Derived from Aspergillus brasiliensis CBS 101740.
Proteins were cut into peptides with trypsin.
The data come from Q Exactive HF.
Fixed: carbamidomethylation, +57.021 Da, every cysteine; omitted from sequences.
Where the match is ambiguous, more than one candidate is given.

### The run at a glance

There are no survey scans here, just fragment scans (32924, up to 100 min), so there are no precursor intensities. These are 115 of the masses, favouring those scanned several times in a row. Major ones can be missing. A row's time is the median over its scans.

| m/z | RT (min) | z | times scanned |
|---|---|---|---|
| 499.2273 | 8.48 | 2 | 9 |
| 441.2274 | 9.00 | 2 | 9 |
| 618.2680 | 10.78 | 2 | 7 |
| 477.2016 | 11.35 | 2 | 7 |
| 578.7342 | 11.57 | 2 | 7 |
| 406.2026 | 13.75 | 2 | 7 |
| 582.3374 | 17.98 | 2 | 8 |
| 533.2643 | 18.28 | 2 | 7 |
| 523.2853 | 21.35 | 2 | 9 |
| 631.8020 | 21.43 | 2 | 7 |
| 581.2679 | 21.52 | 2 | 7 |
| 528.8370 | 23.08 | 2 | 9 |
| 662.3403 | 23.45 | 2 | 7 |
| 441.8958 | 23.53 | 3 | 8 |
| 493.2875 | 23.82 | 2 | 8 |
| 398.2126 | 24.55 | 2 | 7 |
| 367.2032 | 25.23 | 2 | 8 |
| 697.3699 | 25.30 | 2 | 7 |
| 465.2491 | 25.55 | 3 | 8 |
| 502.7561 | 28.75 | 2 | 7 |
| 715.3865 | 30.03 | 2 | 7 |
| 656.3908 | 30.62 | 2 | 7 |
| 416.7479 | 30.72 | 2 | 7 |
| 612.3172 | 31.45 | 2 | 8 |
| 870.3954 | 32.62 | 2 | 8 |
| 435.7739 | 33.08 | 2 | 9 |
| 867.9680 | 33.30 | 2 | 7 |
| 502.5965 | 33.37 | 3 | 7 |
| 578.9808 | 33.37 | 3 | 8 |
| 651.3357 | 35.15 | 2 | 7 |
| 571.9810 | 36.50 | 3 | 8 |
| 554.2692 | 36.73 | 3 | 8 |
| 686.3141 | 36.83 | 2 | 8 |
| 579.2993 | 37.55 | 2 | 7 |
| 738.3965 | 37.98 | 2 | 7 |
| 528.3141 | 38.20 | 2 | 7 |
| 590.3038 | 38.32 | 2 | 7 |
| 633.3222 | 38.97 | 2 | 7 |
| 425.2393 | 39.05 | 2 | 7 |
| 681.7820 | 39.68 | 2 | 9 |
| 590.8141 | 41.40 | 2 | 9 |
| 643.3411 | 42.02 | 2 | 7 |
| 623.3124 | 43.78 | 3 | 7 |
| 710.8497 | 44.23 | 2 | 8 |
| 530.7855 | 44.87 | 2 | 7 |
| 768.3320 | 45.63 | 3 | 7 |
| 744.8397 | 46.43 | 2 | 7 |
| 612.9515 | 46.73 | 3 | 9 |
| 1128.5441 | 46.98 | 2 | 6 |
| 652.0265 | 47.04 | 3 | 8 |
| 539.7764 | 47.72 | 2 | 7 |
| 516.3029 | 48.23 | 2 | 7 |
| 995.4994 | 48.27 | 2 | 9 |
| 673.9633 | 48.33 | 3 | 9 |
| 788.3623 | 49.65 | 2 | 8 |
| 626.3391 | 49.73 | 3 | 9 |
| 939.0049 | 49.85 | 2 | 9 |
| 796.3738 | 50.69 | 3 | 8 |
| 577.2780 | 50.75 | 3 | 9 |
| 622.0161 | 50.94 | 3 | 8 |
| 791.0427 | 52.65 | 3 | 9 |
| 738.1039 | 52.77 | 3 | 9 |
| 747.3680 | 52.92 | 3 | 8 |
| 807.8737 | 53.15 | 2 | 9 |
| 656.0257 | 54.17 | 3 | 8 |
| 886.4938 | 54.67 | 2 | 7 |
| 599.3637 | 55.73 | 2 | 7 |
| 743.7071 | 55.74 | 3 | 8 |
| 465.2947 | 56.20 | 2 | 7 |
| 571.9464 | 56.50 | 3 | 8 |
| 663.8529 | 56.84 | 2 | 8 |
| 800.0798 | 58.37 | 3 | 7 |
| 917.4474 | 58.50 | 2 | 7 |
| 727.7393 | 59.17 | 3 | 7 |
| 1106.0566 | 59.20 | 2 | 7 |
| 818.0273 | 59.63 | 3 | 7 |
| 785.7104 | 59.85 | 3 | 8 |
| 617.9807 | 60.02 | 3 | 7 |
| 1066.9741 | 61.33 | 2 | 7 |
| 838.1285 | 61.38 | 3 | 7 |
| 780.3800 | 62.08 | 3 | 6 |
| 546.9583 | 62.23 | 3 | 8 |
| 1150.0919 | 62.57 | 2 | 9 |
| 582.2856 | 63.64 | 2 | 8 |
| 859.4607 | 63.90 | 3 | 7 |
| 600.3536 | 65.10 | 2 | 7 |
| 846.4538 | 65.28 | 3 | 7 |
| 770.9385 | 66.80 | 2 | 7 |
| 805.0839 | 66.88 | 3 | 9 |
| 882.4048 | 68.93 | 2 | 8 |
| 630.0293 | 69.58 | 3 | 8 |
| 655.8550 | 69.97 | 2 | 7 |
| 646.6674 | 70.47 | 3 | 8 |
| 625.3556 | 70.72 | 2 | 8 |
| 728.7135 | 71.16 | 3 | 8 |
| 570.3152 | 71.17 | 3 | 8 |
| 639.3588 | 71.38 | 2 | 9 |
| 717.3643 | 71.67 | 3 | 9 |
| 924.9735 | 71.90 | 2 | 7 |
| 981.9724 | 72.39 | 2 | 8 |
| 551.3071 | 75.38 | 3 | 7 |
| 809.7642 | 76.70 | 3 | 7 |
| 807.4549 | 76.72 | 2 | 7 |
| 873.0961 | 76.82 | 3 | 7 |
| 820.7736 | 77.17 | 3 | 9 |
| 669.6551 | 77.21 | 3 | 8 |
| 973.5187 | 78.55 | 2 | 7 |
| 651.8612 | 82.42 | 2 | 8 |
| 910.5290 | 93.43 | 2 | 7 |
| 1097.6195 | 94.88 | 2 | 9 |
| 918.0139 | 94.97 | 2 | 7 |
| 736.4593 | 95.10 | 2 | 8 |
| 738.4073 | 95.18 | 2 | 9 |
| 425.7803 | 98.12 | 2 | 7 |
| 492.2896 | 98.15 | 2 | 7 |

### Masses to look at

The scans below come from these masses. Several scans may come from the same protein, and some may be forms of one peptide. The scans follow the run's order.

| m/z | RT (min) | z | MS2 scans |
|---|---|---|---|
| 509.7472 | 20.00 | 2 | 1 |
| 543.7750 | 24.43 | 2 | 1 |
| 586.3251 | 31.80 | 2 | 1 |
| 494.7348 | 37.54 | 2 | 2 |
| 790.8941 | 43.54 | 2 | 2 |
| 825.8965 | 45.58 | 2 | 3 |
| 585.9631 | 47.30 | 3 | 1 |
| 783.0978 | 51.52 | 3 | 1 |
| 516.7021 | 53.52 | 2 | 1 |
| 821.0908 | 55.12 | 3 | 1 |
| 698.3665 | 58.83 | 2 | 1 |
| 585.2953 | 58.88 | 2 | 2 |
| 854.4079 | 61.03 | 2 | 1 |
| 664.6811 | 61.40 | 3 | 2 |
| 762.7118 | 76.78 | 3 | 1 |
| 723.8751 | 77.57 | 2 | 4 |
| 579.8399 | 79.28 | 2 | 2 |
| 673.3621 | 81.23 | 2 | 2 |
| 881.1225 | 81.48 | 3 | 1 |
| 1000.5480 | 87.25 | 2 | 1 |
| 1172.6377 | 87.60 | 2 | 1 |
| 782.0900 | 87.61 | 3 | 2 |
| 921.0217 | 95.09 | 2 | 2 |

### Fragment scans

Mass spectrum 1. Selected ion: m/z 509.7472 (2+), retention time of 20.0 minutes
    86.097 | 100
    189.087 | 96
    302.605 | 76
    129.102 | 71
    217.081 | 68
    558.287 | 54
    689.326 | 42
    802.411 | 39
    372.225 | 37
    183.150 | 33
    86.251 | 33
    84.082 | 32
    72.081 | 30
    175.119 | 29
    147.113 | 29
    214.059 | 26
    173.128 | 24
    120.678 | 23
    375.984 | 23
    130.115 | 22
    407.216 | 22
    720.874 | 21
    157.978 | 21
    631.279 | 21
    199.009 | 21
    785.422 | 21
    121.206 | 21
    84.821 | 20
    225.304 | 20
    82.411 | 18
Peptide call: SELMADGPAK [near certain]
Source protein: Uncharacterized protein (ASPBRDRAFT_201675, A0A1L9U1N3)
Annotation: imm. K-NH3 = 84.082 | imm. L/I = 86.097 | y1-H2O+ = 129.102 | y1+ = 147.113 | a2+ = 189.087 | b2+ = 217.081 | y4+ = 372.225 | y6+ = 558.287 | y7+ = 689.326 | y8+ = 802.411

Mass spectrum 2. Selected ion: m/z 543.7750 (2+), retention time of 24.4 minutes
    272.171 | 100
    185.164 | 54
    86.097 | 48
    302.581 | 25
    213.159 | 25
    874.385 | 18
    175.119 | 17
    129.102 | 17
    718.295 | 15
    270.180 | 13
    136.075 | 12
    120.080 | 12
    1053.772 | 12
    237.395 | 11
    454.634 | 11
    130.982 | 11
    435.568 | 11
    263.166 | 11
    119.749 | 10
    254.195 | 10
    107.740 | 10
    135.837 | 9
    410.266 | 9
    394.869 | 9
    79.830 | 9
Peptide call: LVGVSEDDPR [near certain]
Source protein: Terpene cyclase/mutase family member (ASPBRDRAFT_45616, A0A1L9UCG6)
Annotation: imm. L/I = 86.097 | y1+ = 175.119 | a2+ = 185.164 | b2+ = 213.159 | b3+ = 270.180 | y2+ = 272.171 | y6+ = 718.295 | y8+ = 874.385

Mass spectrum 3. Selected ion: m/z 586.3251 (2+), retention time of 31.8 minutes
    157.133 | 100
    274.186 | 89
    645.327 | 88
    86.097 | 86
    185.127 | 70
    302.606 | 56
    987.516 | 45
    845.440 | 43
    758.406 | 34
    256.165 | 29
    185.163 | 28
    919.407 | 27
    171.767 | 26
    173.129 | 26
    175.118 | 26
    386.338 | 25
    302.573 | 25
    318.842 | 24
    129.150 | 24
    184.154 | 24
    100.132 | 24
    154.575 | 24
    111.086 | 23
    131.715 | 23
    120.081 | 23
Peptide call: AIAASIGAQDVR [near certain]
Source protein: Phosphoribosylformylglycinamidine synthase (ASPBRDRAFT_118215, A0A1L9UVU0)
Annotation: imm. L/I = 86.097 | a2+ = 157.133 | y1+ = 175.118 | b2+ = 185.127 | b3+ = 256.165 | y2+ = 274.186 | y6+ = 645.327 | y7+ = 758.406 | y8+ = 845.440 | y10+ = 987.516

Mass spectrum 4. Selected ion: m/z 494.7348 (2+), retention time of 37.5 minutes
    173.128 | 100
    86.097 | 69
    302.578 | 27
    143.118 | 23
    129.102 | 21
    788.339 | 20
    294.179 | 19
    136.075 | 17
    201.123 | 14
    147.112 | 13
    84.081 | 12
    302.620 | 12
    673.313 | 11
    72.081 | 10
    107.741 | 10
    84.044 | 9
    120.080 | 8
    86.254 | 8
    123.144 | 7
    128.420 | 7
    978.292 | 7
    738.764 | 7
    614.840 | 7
Peptide call: SLDSYEFK [near certain]
Source protein: Leukotriene A(4) hydrolase (ASPBRDRAFT_200201, A0A1L9U763)
Annotation: imm. E-H2O = 84.044 | imm. K-NH3 = 84.081 | imm. L/I = 86.097 | imm. F = 120.080 | y1-H2O+ = 129.102 | imm. Y = 136.075 | y1+ = 147.112 | a2+ = 173.128 | b2+ = 201.123 | y2+ = 294.179 | y5+ = 673.313 | y6+ = 788.339

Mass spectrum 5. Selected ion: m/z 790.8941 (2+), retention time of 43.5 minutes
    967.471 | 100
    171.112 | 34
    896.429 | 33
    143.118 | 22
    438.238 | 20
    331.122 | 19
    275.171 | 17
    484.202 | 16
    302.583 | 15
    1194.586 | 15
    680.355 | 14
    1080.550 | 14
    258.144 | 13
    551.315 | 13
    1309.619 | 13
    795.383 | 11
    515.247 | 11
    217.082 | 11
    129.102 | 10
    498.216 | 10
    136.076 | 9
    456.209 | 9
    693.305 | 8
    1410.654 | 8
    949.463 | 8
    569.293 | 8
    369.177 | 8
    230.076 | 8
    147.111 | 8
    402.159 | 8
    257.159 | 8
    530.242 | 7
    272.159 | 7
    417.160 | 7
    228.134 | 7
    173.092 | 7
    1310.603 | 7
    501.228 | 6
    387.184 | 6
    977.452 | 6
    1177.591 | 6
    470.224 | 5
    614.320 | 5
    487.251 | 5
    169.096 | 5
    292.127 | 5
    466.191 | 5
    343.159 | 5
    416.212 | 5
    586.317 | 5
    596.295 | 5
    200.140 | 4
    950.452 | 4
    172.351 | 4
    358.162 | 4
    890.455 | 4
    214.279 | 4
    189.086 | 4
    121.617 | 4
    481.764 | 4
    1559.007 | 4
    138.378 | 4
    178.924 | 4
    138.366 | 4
Peptide call: VATDNIATDELYQK [near certain]
Source protein: Uncharacterized protein (ASPBRDRAFT_201675, A0A1L9U1N3)
Annotation: y1-H2O+ = 129.102 | imm. Y = 136.076 | a2+ = 143.118 | y1+ = 147.111 | b2+ = 171.112 | int AT = 173.092 | int TD-CO = 189.086 | int NI-CO = 200.140 | int TD = 217.082 | int NI = 228.134 | int DN = 230.076 | y2-H2O+ = 257.159 | y2-NH3+ = 258.144 | b3+ = 272.159 | y2+ = 275.171 | int YQ = 292.127 | int TDN = 331.122 | int DNI = 343.159 | b4-H2O+ = 369.177 | b4+ = 387.184 | int ATDN = 402.159 | int ATDE = 417.160 | y3+ = 438.238 | b5-NH3+ = 484.202 | b5+ = 501.228 | y4+ = 551.315 | a6+ = 586.317 | b6-H2O+ = 596.295 | b6+ = 614.320 | y5+ = 680.355 | y6+ = 795.383 | y7+ = 896.429 | y8-H2O+ = 949.463 | y8-NH3+ = 950.452 | y8+ = 967.471 | y9+ = 1080.550 | y10+ = 1194.586 | y11+ = 1309.619 | y12+ = 1410.654

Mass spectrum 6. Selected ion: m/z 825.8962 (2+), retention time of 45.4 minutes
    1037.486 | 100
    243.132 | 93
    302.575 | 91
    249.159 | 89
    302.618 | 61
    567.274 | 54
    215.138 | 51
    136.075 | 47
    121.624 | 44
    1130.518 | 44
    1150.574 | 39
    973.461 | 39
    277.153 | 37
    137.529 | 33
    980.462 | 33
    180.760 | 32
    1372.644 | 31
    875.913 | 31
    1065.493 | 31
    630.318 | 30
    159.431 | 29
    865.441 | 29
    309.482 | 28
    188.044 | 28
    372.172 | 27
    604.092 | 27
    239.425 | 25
Peptide call: not identified

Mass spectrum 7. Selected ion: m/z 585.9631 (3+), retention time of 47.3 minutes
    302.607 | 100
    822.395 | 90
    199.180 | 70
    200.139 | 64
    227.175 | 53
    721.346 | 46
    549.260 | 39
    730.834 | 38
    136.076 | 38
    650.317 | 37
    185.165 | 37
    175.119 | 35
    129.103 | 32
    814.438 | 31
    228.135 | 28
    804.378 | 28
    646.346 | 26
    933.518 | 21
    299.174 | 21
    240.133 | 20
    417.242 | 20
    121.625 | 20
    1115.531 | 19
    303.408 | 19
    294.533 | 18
Peptide call: ILYDTNTLTATSTGER [very likely]
Source protein: Uncharacterized protein (ASPBRDRAFT_201675, A0A1L9U1N3)
Annotation: imm. Y = 136.076 | y1+ = 175.119 | a2+ = 199.180 | b2+ = 227.175 | y5+ = 549.260 | y6+ = 650.317 | y7+ = 721.346 | b7-NH3+ = 804.378 | y8+ = 822.395

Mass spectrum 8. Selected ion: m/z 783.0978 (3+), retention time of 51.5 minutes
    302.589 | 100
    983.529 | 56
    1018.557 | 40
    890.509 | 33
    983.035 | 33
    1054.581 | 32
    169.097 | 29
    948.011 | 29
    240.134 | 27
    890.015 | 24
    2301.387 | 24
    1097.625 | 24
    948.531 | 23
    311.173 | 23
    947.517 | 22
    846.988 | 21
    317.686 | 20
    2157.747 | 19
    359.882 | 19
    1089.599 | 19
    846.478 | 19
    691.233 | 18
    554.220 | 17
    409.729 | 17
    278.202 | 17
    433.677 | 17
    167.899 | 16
Peptide call: APAASGDVRPTLLAYAVYVRQK picked at isotope +1 [toss-up]
Source protein: N-acetyltransferase domain-containing protein (ASPBRDRAFT_41852, A0A1L9UQP7), if the peptide is right
Annotation: b2+ = 169.097 | b3+ = 240.134 | b4+ = 311.173 | y7-NH3+ = 846.478 | y18++ = 1018.557 | y20++ = 1089.599 | y9+ = 1097.625

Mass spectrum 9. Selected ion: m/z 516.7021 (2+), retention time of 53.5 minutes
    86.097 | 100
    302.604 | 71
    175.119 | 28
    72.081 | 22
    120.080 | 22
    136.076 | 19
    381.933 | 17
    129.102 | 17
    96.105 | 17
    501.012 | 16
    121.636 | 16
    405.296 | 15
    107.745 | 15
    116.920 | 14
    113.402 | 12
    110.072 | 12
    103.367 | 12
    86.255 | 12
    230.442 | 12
Peptide call: no confident match

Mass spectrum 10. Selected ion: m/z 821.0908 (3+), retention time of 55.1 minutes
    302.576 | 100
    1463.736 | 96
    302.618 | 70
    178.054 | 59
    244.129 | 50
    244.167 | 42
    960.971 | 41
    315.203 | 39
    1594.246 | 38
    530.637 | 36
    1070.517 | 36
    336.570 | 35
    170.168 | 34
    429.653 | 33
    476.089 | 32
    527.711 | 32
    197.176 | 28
Peptide call: SVGVVVGPDSTPTLSFTSGSEGRPK [toss-up]
Source protein: Alpha-aminoadipate reductase (ASPBRDRAFT_30764, A0A1L9UH52), if the peptide is right
Annotation: b3+ = 244.129 | y2+ = 244.167 | y19++ = 960.971 | y14+ = 1463.736

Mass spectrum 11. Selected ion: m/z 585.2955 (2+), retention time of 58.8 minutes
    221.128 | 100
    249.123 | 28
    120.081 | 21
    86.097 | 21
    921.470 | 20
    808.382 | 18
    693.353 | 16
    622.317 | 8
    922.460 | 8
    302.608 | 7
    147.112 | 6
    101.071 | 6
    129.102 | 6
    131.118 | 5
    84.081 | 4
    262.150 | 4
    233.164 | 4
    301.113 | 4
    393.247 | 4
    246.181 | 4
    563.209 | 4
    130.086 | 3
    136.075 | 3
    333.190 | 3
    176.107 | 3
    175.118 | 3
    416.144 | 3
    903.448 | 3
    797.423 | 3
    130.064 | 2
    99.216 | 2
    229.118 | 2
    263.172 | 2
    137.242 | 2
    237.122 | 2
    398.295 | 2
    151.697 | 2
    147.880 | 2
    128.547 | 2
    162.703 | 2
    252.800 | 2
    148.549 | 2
Peptide call: TFLDAGGDFVK [near certain]
Source protein: Dipeptidyl peptidase 3 (ASPBRDRAFT_44409, A0A1L9UIK4)
Annotation: imm. K-NH3 = 84.081 | imm. L/I = 86.097 | imm. F = 120.081 | y1-H2O+ = 129.102 | y1-NH3+ = 130.086 | y1+ = 147.112 | a2+ = 221.128 | int LD = 229.118 | y2+ = 246.181 | b2+ = 249.123 | int DAGG = 301.113 | y3+ = 393.247 | y6+ = 622.317 | y7+ = 693.353 | y8+ = 808.382 | y9-H2O+ = 903.448 | y9+ = 921.470

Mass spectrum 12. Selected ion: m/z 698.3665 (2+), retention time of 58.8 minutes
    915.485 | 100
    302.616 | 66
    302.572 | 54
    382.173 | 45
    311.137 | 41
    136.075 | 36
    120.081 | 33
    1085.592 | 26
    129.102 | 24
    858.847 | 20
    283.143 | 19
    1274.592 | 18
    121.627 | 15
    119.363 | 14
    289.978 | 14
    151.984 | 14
Peptide call: FYAVPDSVIASAR [very likely]
Source protein: PRP1 splicing factor N-terminal domain-containing protein (ASPBRDRAFT_116606, A0A1L9UV42)
Annotation: imm. F = 120.081 | imm. Y = 136.075 | a2+ = 283.143 | b2+ = 311.137 | b3+ = 382.173 | y9+ = 915.485 | y11+ = 1085.592

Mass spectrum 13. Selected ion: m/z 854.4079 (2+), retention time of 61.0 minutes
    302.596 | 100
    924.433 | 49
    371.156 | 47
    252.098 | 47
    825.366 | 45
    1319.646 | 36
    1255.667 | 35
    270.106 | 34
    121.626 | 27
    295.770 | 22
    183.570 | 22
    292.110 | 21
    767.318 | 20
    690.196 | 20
Peptide call: [+42.0106]-ASSTPANIVSDSELM[+15.9949]K [toss-up]
Source protein: Uncharacterized protein (ASPBRDRAFT_201675, A0A1L9U1N3), if the peptide is right
Annotation: b3-H2O+ = 270.106 | b4-H2O+ = 371.156 | y7+ = 825.366 | y8+ = 924.433 | y12+ = 1319.646

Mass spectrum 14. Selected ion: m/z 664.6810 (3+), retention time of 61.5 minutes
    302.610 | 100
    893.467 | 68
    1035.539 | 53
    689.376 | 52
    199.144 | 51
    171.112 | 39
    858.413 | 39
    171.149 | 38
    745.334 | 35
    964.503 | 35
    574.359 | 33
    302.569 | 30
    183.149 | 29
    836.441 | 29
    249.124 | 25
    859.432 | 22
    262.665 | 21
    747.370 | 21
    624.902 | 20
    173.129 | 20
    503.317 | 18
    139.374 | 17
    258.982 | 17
Peptide call: no confident match

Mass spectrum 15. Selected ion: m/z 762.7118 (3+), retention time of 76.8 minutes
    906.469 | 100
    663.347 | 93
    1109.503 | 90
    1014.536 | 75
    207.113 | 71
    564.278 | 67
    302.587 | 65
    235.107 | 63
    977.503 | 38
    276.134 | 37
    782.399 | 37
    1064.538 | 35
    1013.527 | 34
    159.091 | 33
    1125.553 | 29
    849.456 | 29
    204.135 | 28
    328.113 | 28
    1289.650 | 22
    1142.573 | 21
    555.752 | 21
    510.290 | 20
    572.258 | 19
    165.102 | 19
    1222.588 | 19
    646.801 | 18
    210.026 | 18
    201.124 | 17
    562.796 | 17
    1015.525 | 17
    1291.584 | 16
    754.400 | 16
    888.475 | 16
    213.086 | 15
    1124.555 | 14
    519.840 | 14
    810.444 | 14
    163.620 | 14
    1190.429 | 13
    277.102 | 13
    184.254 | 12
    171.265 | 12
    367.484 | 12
Peptide call: WTFHPLPDDISAGSVVSCLGK [near certain]
Source protein: Uncharacterized protein (ASPBRDRAFT_201675, A0A1L9U1N3)
Annotation: imm. W = 159.091 | int IS = 201.124 | y2+ = 204.135 | int PD = 213.086 | int PDD = 328.113 | y5+ = 564.278 | b4+ = 572.258 | y6+ = 663.347 | a6+ = 754.400 | b6+ = 782.399 | y8+ = 849.456 | y9+ = 906.469 | y10+ = 977.503 | y11+ = 1064.538 | b9+ = 1109.503 | b10+ = 1222.588

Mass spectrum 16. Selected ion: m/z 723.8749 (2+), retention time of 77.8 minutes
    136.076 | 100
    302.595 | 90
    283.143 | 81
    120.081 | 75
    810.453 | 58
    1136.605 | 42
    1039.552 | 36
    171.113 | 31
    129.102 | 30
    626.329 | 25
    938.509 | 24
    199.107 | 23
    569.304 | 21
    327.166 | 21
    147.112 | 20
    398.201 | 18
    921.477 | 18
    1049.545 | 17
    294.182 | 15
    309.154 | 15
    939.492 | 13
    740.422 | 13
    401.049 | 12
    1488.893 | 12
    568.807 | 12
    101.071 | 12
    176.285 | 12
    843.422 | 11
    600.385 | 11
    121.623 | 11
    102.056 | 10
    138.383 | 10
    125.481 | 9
Peptide call: none found

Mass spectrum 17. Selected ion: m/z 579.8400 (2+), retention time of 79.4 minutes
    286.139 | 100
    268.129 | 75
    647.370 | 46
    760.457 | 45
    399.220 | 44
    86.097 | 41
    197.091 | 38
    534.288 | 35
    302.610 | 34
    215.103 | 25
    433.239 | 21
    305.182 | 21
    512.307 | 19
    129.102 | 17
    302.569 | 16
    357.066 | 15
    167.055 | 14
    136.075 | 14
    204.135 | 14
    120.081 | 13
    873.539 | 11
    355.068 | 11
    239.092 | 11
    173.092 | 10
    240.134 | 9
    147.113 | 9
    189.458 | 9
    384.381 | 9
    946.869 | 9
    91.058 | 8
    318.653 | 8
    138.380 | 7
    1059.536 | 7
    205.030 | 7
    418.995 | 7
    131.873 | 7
Peptide call: [+42.0106]-ATALLITGATGK [near certain]
Source protein: NmrA-like domain-containing protein (ASPBRDRAFT_36379, A0A1L9UZQ4)
Annotation: imm. L/I = 86.097 | y1-H2O+ = 129.102 | y1+ = 147.113 | int TA = 173.092 | b2-H2O+ = 197.091 | y2+ = 204.135 | b2+ = 215.103 | b3-H2O+ = 268.129 | b3+ = 286.139 | y3+ = 305.182 | b4+ = 399.220 | y5+ = 433.239 | b5+ = 512.307 | y6+ = 534.288 | y7+ = 647.370 | y8+ = 760.457 | y9+ = 873.539

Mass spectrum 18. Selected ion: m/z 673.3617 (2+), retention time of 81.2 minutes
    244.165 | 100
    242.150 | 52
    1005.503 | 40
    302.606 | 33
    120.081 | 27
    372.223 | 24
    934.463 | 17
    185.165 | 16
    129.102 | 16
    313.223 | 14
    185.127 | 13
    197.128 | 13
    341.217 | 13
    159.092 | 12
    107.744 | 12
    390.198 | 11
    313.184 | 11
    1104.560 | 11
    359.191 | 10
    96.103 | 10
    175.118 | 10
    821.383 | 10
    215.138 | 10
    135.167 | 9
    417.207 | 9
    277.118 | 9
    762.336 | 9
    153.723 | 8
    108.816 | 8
Peptide call: AGLVALEFWDPK [near certain]
Source protein: Dipeptidyl peptidase 3 (ASPBRDRAFT_44409, A0A1L9UIK4)
Annotation: imm. F = 120.081 | y1-H2O+ = 129.102 | imm. W = 159.092 | int AL = 185.127 | b3+ = 242.150 | y2+ = 244.165 | int EF = 277.118 | a4+ = 313.223 | b4+ = 341.217 | y3+ = 359.191 | y6+ = 821.383 | y7+ = 934.463 | y8+ = 1005.503 | y9+ = 1104.560

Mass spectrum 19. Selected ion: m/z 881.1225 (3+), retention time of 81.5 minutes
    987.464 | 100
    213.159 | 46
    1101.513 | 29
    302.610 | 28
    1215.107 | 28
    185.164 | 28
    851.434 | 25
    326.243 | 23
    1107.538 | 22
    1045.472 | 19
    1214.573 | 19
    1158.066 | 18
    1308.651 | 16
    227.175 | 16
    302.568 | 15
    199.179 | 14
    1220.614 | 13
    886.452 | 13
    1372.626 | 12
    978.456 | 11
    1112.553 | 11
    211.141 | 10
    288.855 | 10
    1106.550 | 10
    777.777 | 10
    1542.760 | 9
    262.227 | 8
Peptide call: not identified

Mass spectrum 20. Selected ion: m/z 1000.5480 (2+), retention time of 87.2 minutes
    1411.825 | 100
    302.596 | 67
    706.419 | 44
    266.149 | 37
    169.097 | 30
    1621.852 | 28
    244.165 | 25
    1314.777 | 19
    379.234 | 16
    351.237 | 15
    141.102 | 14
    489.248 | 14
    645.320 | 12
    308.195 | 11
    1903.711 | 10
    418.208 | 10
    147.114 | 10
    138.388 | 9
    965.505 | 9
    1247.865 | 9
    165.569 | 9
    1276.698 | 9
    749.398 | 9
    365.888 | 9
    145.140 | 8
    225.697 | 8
Peptide call: APPLPFTIADVYLMNIPK [very likely]
Source protein: Uncharacterized protein (ASPBRDRAFT_201675, A0A1L9U1N3)
Annotation: a2+ = 141.102 | y1+ = 147.114 | b2+ = 169.097 | y2+ = 244.165 | b3+ = 266.149 | int PPL = 308.195 | a4+ = 351.237 | b4+ = 379.234 | int PFTIAD = 645.320 | y11+ = 1276.698 | y14+ = 1621.852

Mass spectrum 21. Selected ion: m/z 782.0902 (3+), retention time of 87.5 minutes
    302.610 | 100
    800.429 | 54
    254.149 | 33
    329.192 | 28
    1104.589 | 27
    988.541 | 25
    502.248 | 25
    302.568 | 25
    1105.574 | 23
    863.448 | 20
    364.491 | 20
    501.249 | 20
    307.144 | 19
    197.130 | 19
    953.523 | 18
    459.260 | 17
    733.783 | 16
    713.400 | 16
Peptide call: VPIPSYLFALASGDISEAAIGPR [toss-up]
Source protein: Leukotriene A(4) hydrolase (ASPBRDRAFT_200201, A0A1L9U763), if the peptide is right
Annotation: b2+ = 197.130 | y3+ = 329.192 | y7+ = 713.400 | y8+ = 800.429 | b9+ = 988.541

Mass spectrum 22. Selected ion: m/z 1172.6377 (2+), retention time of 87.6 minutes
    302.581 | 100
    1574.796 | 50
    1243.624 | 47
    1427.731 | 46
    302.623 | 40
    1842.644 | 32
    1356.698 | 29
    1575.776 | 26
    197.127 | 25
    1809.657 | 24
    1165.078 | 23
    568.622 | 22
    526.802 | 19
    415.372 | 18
Peptide call: VPIPSYLFALASGDISEAAIGPR [toss-up]
Source protein: Leukotriene A(4) hydrolase (ASPBRDRAFT_200201, A0A1L9U763), if the peptide is right
Annotation: b2+ = 197.127 | y13+ = 1243.624 | y14+ = 1356.698 | y15+ = 1427.731 | y16+ = 1574.796

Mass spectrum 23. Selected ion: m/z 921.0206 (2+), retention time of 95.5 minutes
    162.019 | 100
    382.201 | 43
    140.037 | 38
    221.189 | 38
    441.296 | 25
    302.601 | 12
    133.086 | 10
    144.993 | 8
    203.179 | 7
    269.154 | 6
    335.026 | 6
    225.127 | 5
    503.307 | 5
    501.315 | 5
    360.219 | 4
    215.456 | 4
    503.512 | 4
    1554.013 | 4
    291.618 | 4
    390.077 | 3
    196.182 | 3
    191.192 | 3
Peptide call: no peptide assigned

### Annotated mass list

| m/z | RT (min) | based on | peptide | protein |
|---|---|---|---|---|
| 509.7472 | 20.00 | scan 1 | SELMADGPAK | Uncharacterized protein (A0A1L9U1N3) |
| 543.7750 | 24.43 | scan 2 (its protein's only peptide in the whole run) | LVGVSEDDPR | Terpene cyclase/mutase family member (A0A1L9UCG6) (rests on one peptide) |
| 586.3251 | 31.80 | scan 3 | AIAASIGAQDVR | Phosphoribosylformylglycinamidine synthase (A0A1L9UVU0) |
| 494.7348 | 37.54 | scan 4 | SLDSYEFK | Leukotriene A(4) hydrolase (A0A1L9U763) |
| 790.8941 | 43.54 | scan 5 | VATDNIATDELYQK | Uncharacterized protein (A0A1L9U1N3) |
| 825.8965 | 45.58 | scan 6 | no label | - |
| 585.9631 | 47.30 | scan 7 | ILYDTNTLTATSTGER | Uncharacterized protein (A0A1L9U1N3) |
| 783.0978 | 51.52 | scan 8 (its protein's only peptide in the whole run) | APAASGDVRPTLLAYAVYVRQK picked at isotope +1 (uncertain) | N-acetyltransferase domain-containing protein (A0A1L9UQP7), if the peptide is right (rests on one peptide) |
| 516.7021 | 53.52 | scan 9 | no label | - |
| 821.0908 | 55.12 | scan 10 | SVGVVVGPDSTPTLSFTSGSEGRPK (uncertain) | Alpha-aminoadipate reductase (A0A1L9UH52), if the peptide is right |
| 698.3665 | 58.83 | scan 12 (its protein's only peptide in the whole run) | FYAVPDSVIASAR | PRP1 splicing factor N-terminal domain-containing protein (A0A1L9UV42) (rests on one peptide) |
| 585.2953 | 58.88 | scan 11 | TFLDAGGDFVK | Dipeptidyl peptidase 3 (A0A1L9UIK4) |
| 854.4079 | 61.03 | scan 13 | [+42.0106]-ASSTPANIVSDSELM[+15.9949]K (uncertain) | Uncharacterized protein (A0A1L9U1N3), if the peptide is right |
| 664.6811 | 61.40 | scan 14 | no label | - |
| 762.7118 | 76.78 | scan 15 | WTFHPLPDDISAGSVVSCLGK | Uncharacterized protein (A0A1L9U1N3) |
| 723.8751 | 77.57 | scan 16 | no label | - |
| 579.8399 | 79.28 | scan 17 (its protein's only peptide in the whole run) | [+42.0106]-ATALLITGATGK | NmrA-like domain-containing protein (A0A1L9UZQ4) (rests on one peptide) |
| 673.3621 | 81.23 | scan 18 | AGLVALEFWDPK | Dipeptidyl peptidase 3 (A0A1L9UIK4) |
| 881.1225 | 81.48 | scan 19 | no label | - |
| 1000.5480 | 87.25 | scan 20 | APPLPFTIADVYLMNIPK | Uncharacterized protein (A0A1L9U1N3) |
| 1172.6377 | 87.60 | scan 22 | VPIPSYLFALASGDISEAAIGPR (uncertain) | Leukotriene A(4) hydrolase (A0A1L9U763), if the peptide is right |
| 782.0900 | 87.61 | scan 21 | VPIPSYLFALASGDISEAAIGPR (uncertain) | Leukotriene A(4) hydrolase (A0A1L9U763), if the peptide is right |
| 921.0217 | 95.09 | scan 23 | no label | - |

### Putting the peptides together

- Scans 1, 5, 7, 15 and 20: 5 peptides of Uncharacterized protein (ASPBRDRAFT_201675, A0A1L9U1N3). These scans cover residues 145-162, 195-215, 313-328, 581-590 and 1043-1056 of its 1143 residues. Scan 13 may belong here too.
- Scans 11 and 18: 2 peptides of Dipeptidyl peptidase 3 (ASPBRDRAFT_44409, A0A1L9UIK4). These scans cover residues 556-567 and 585-595 of its 707 residues.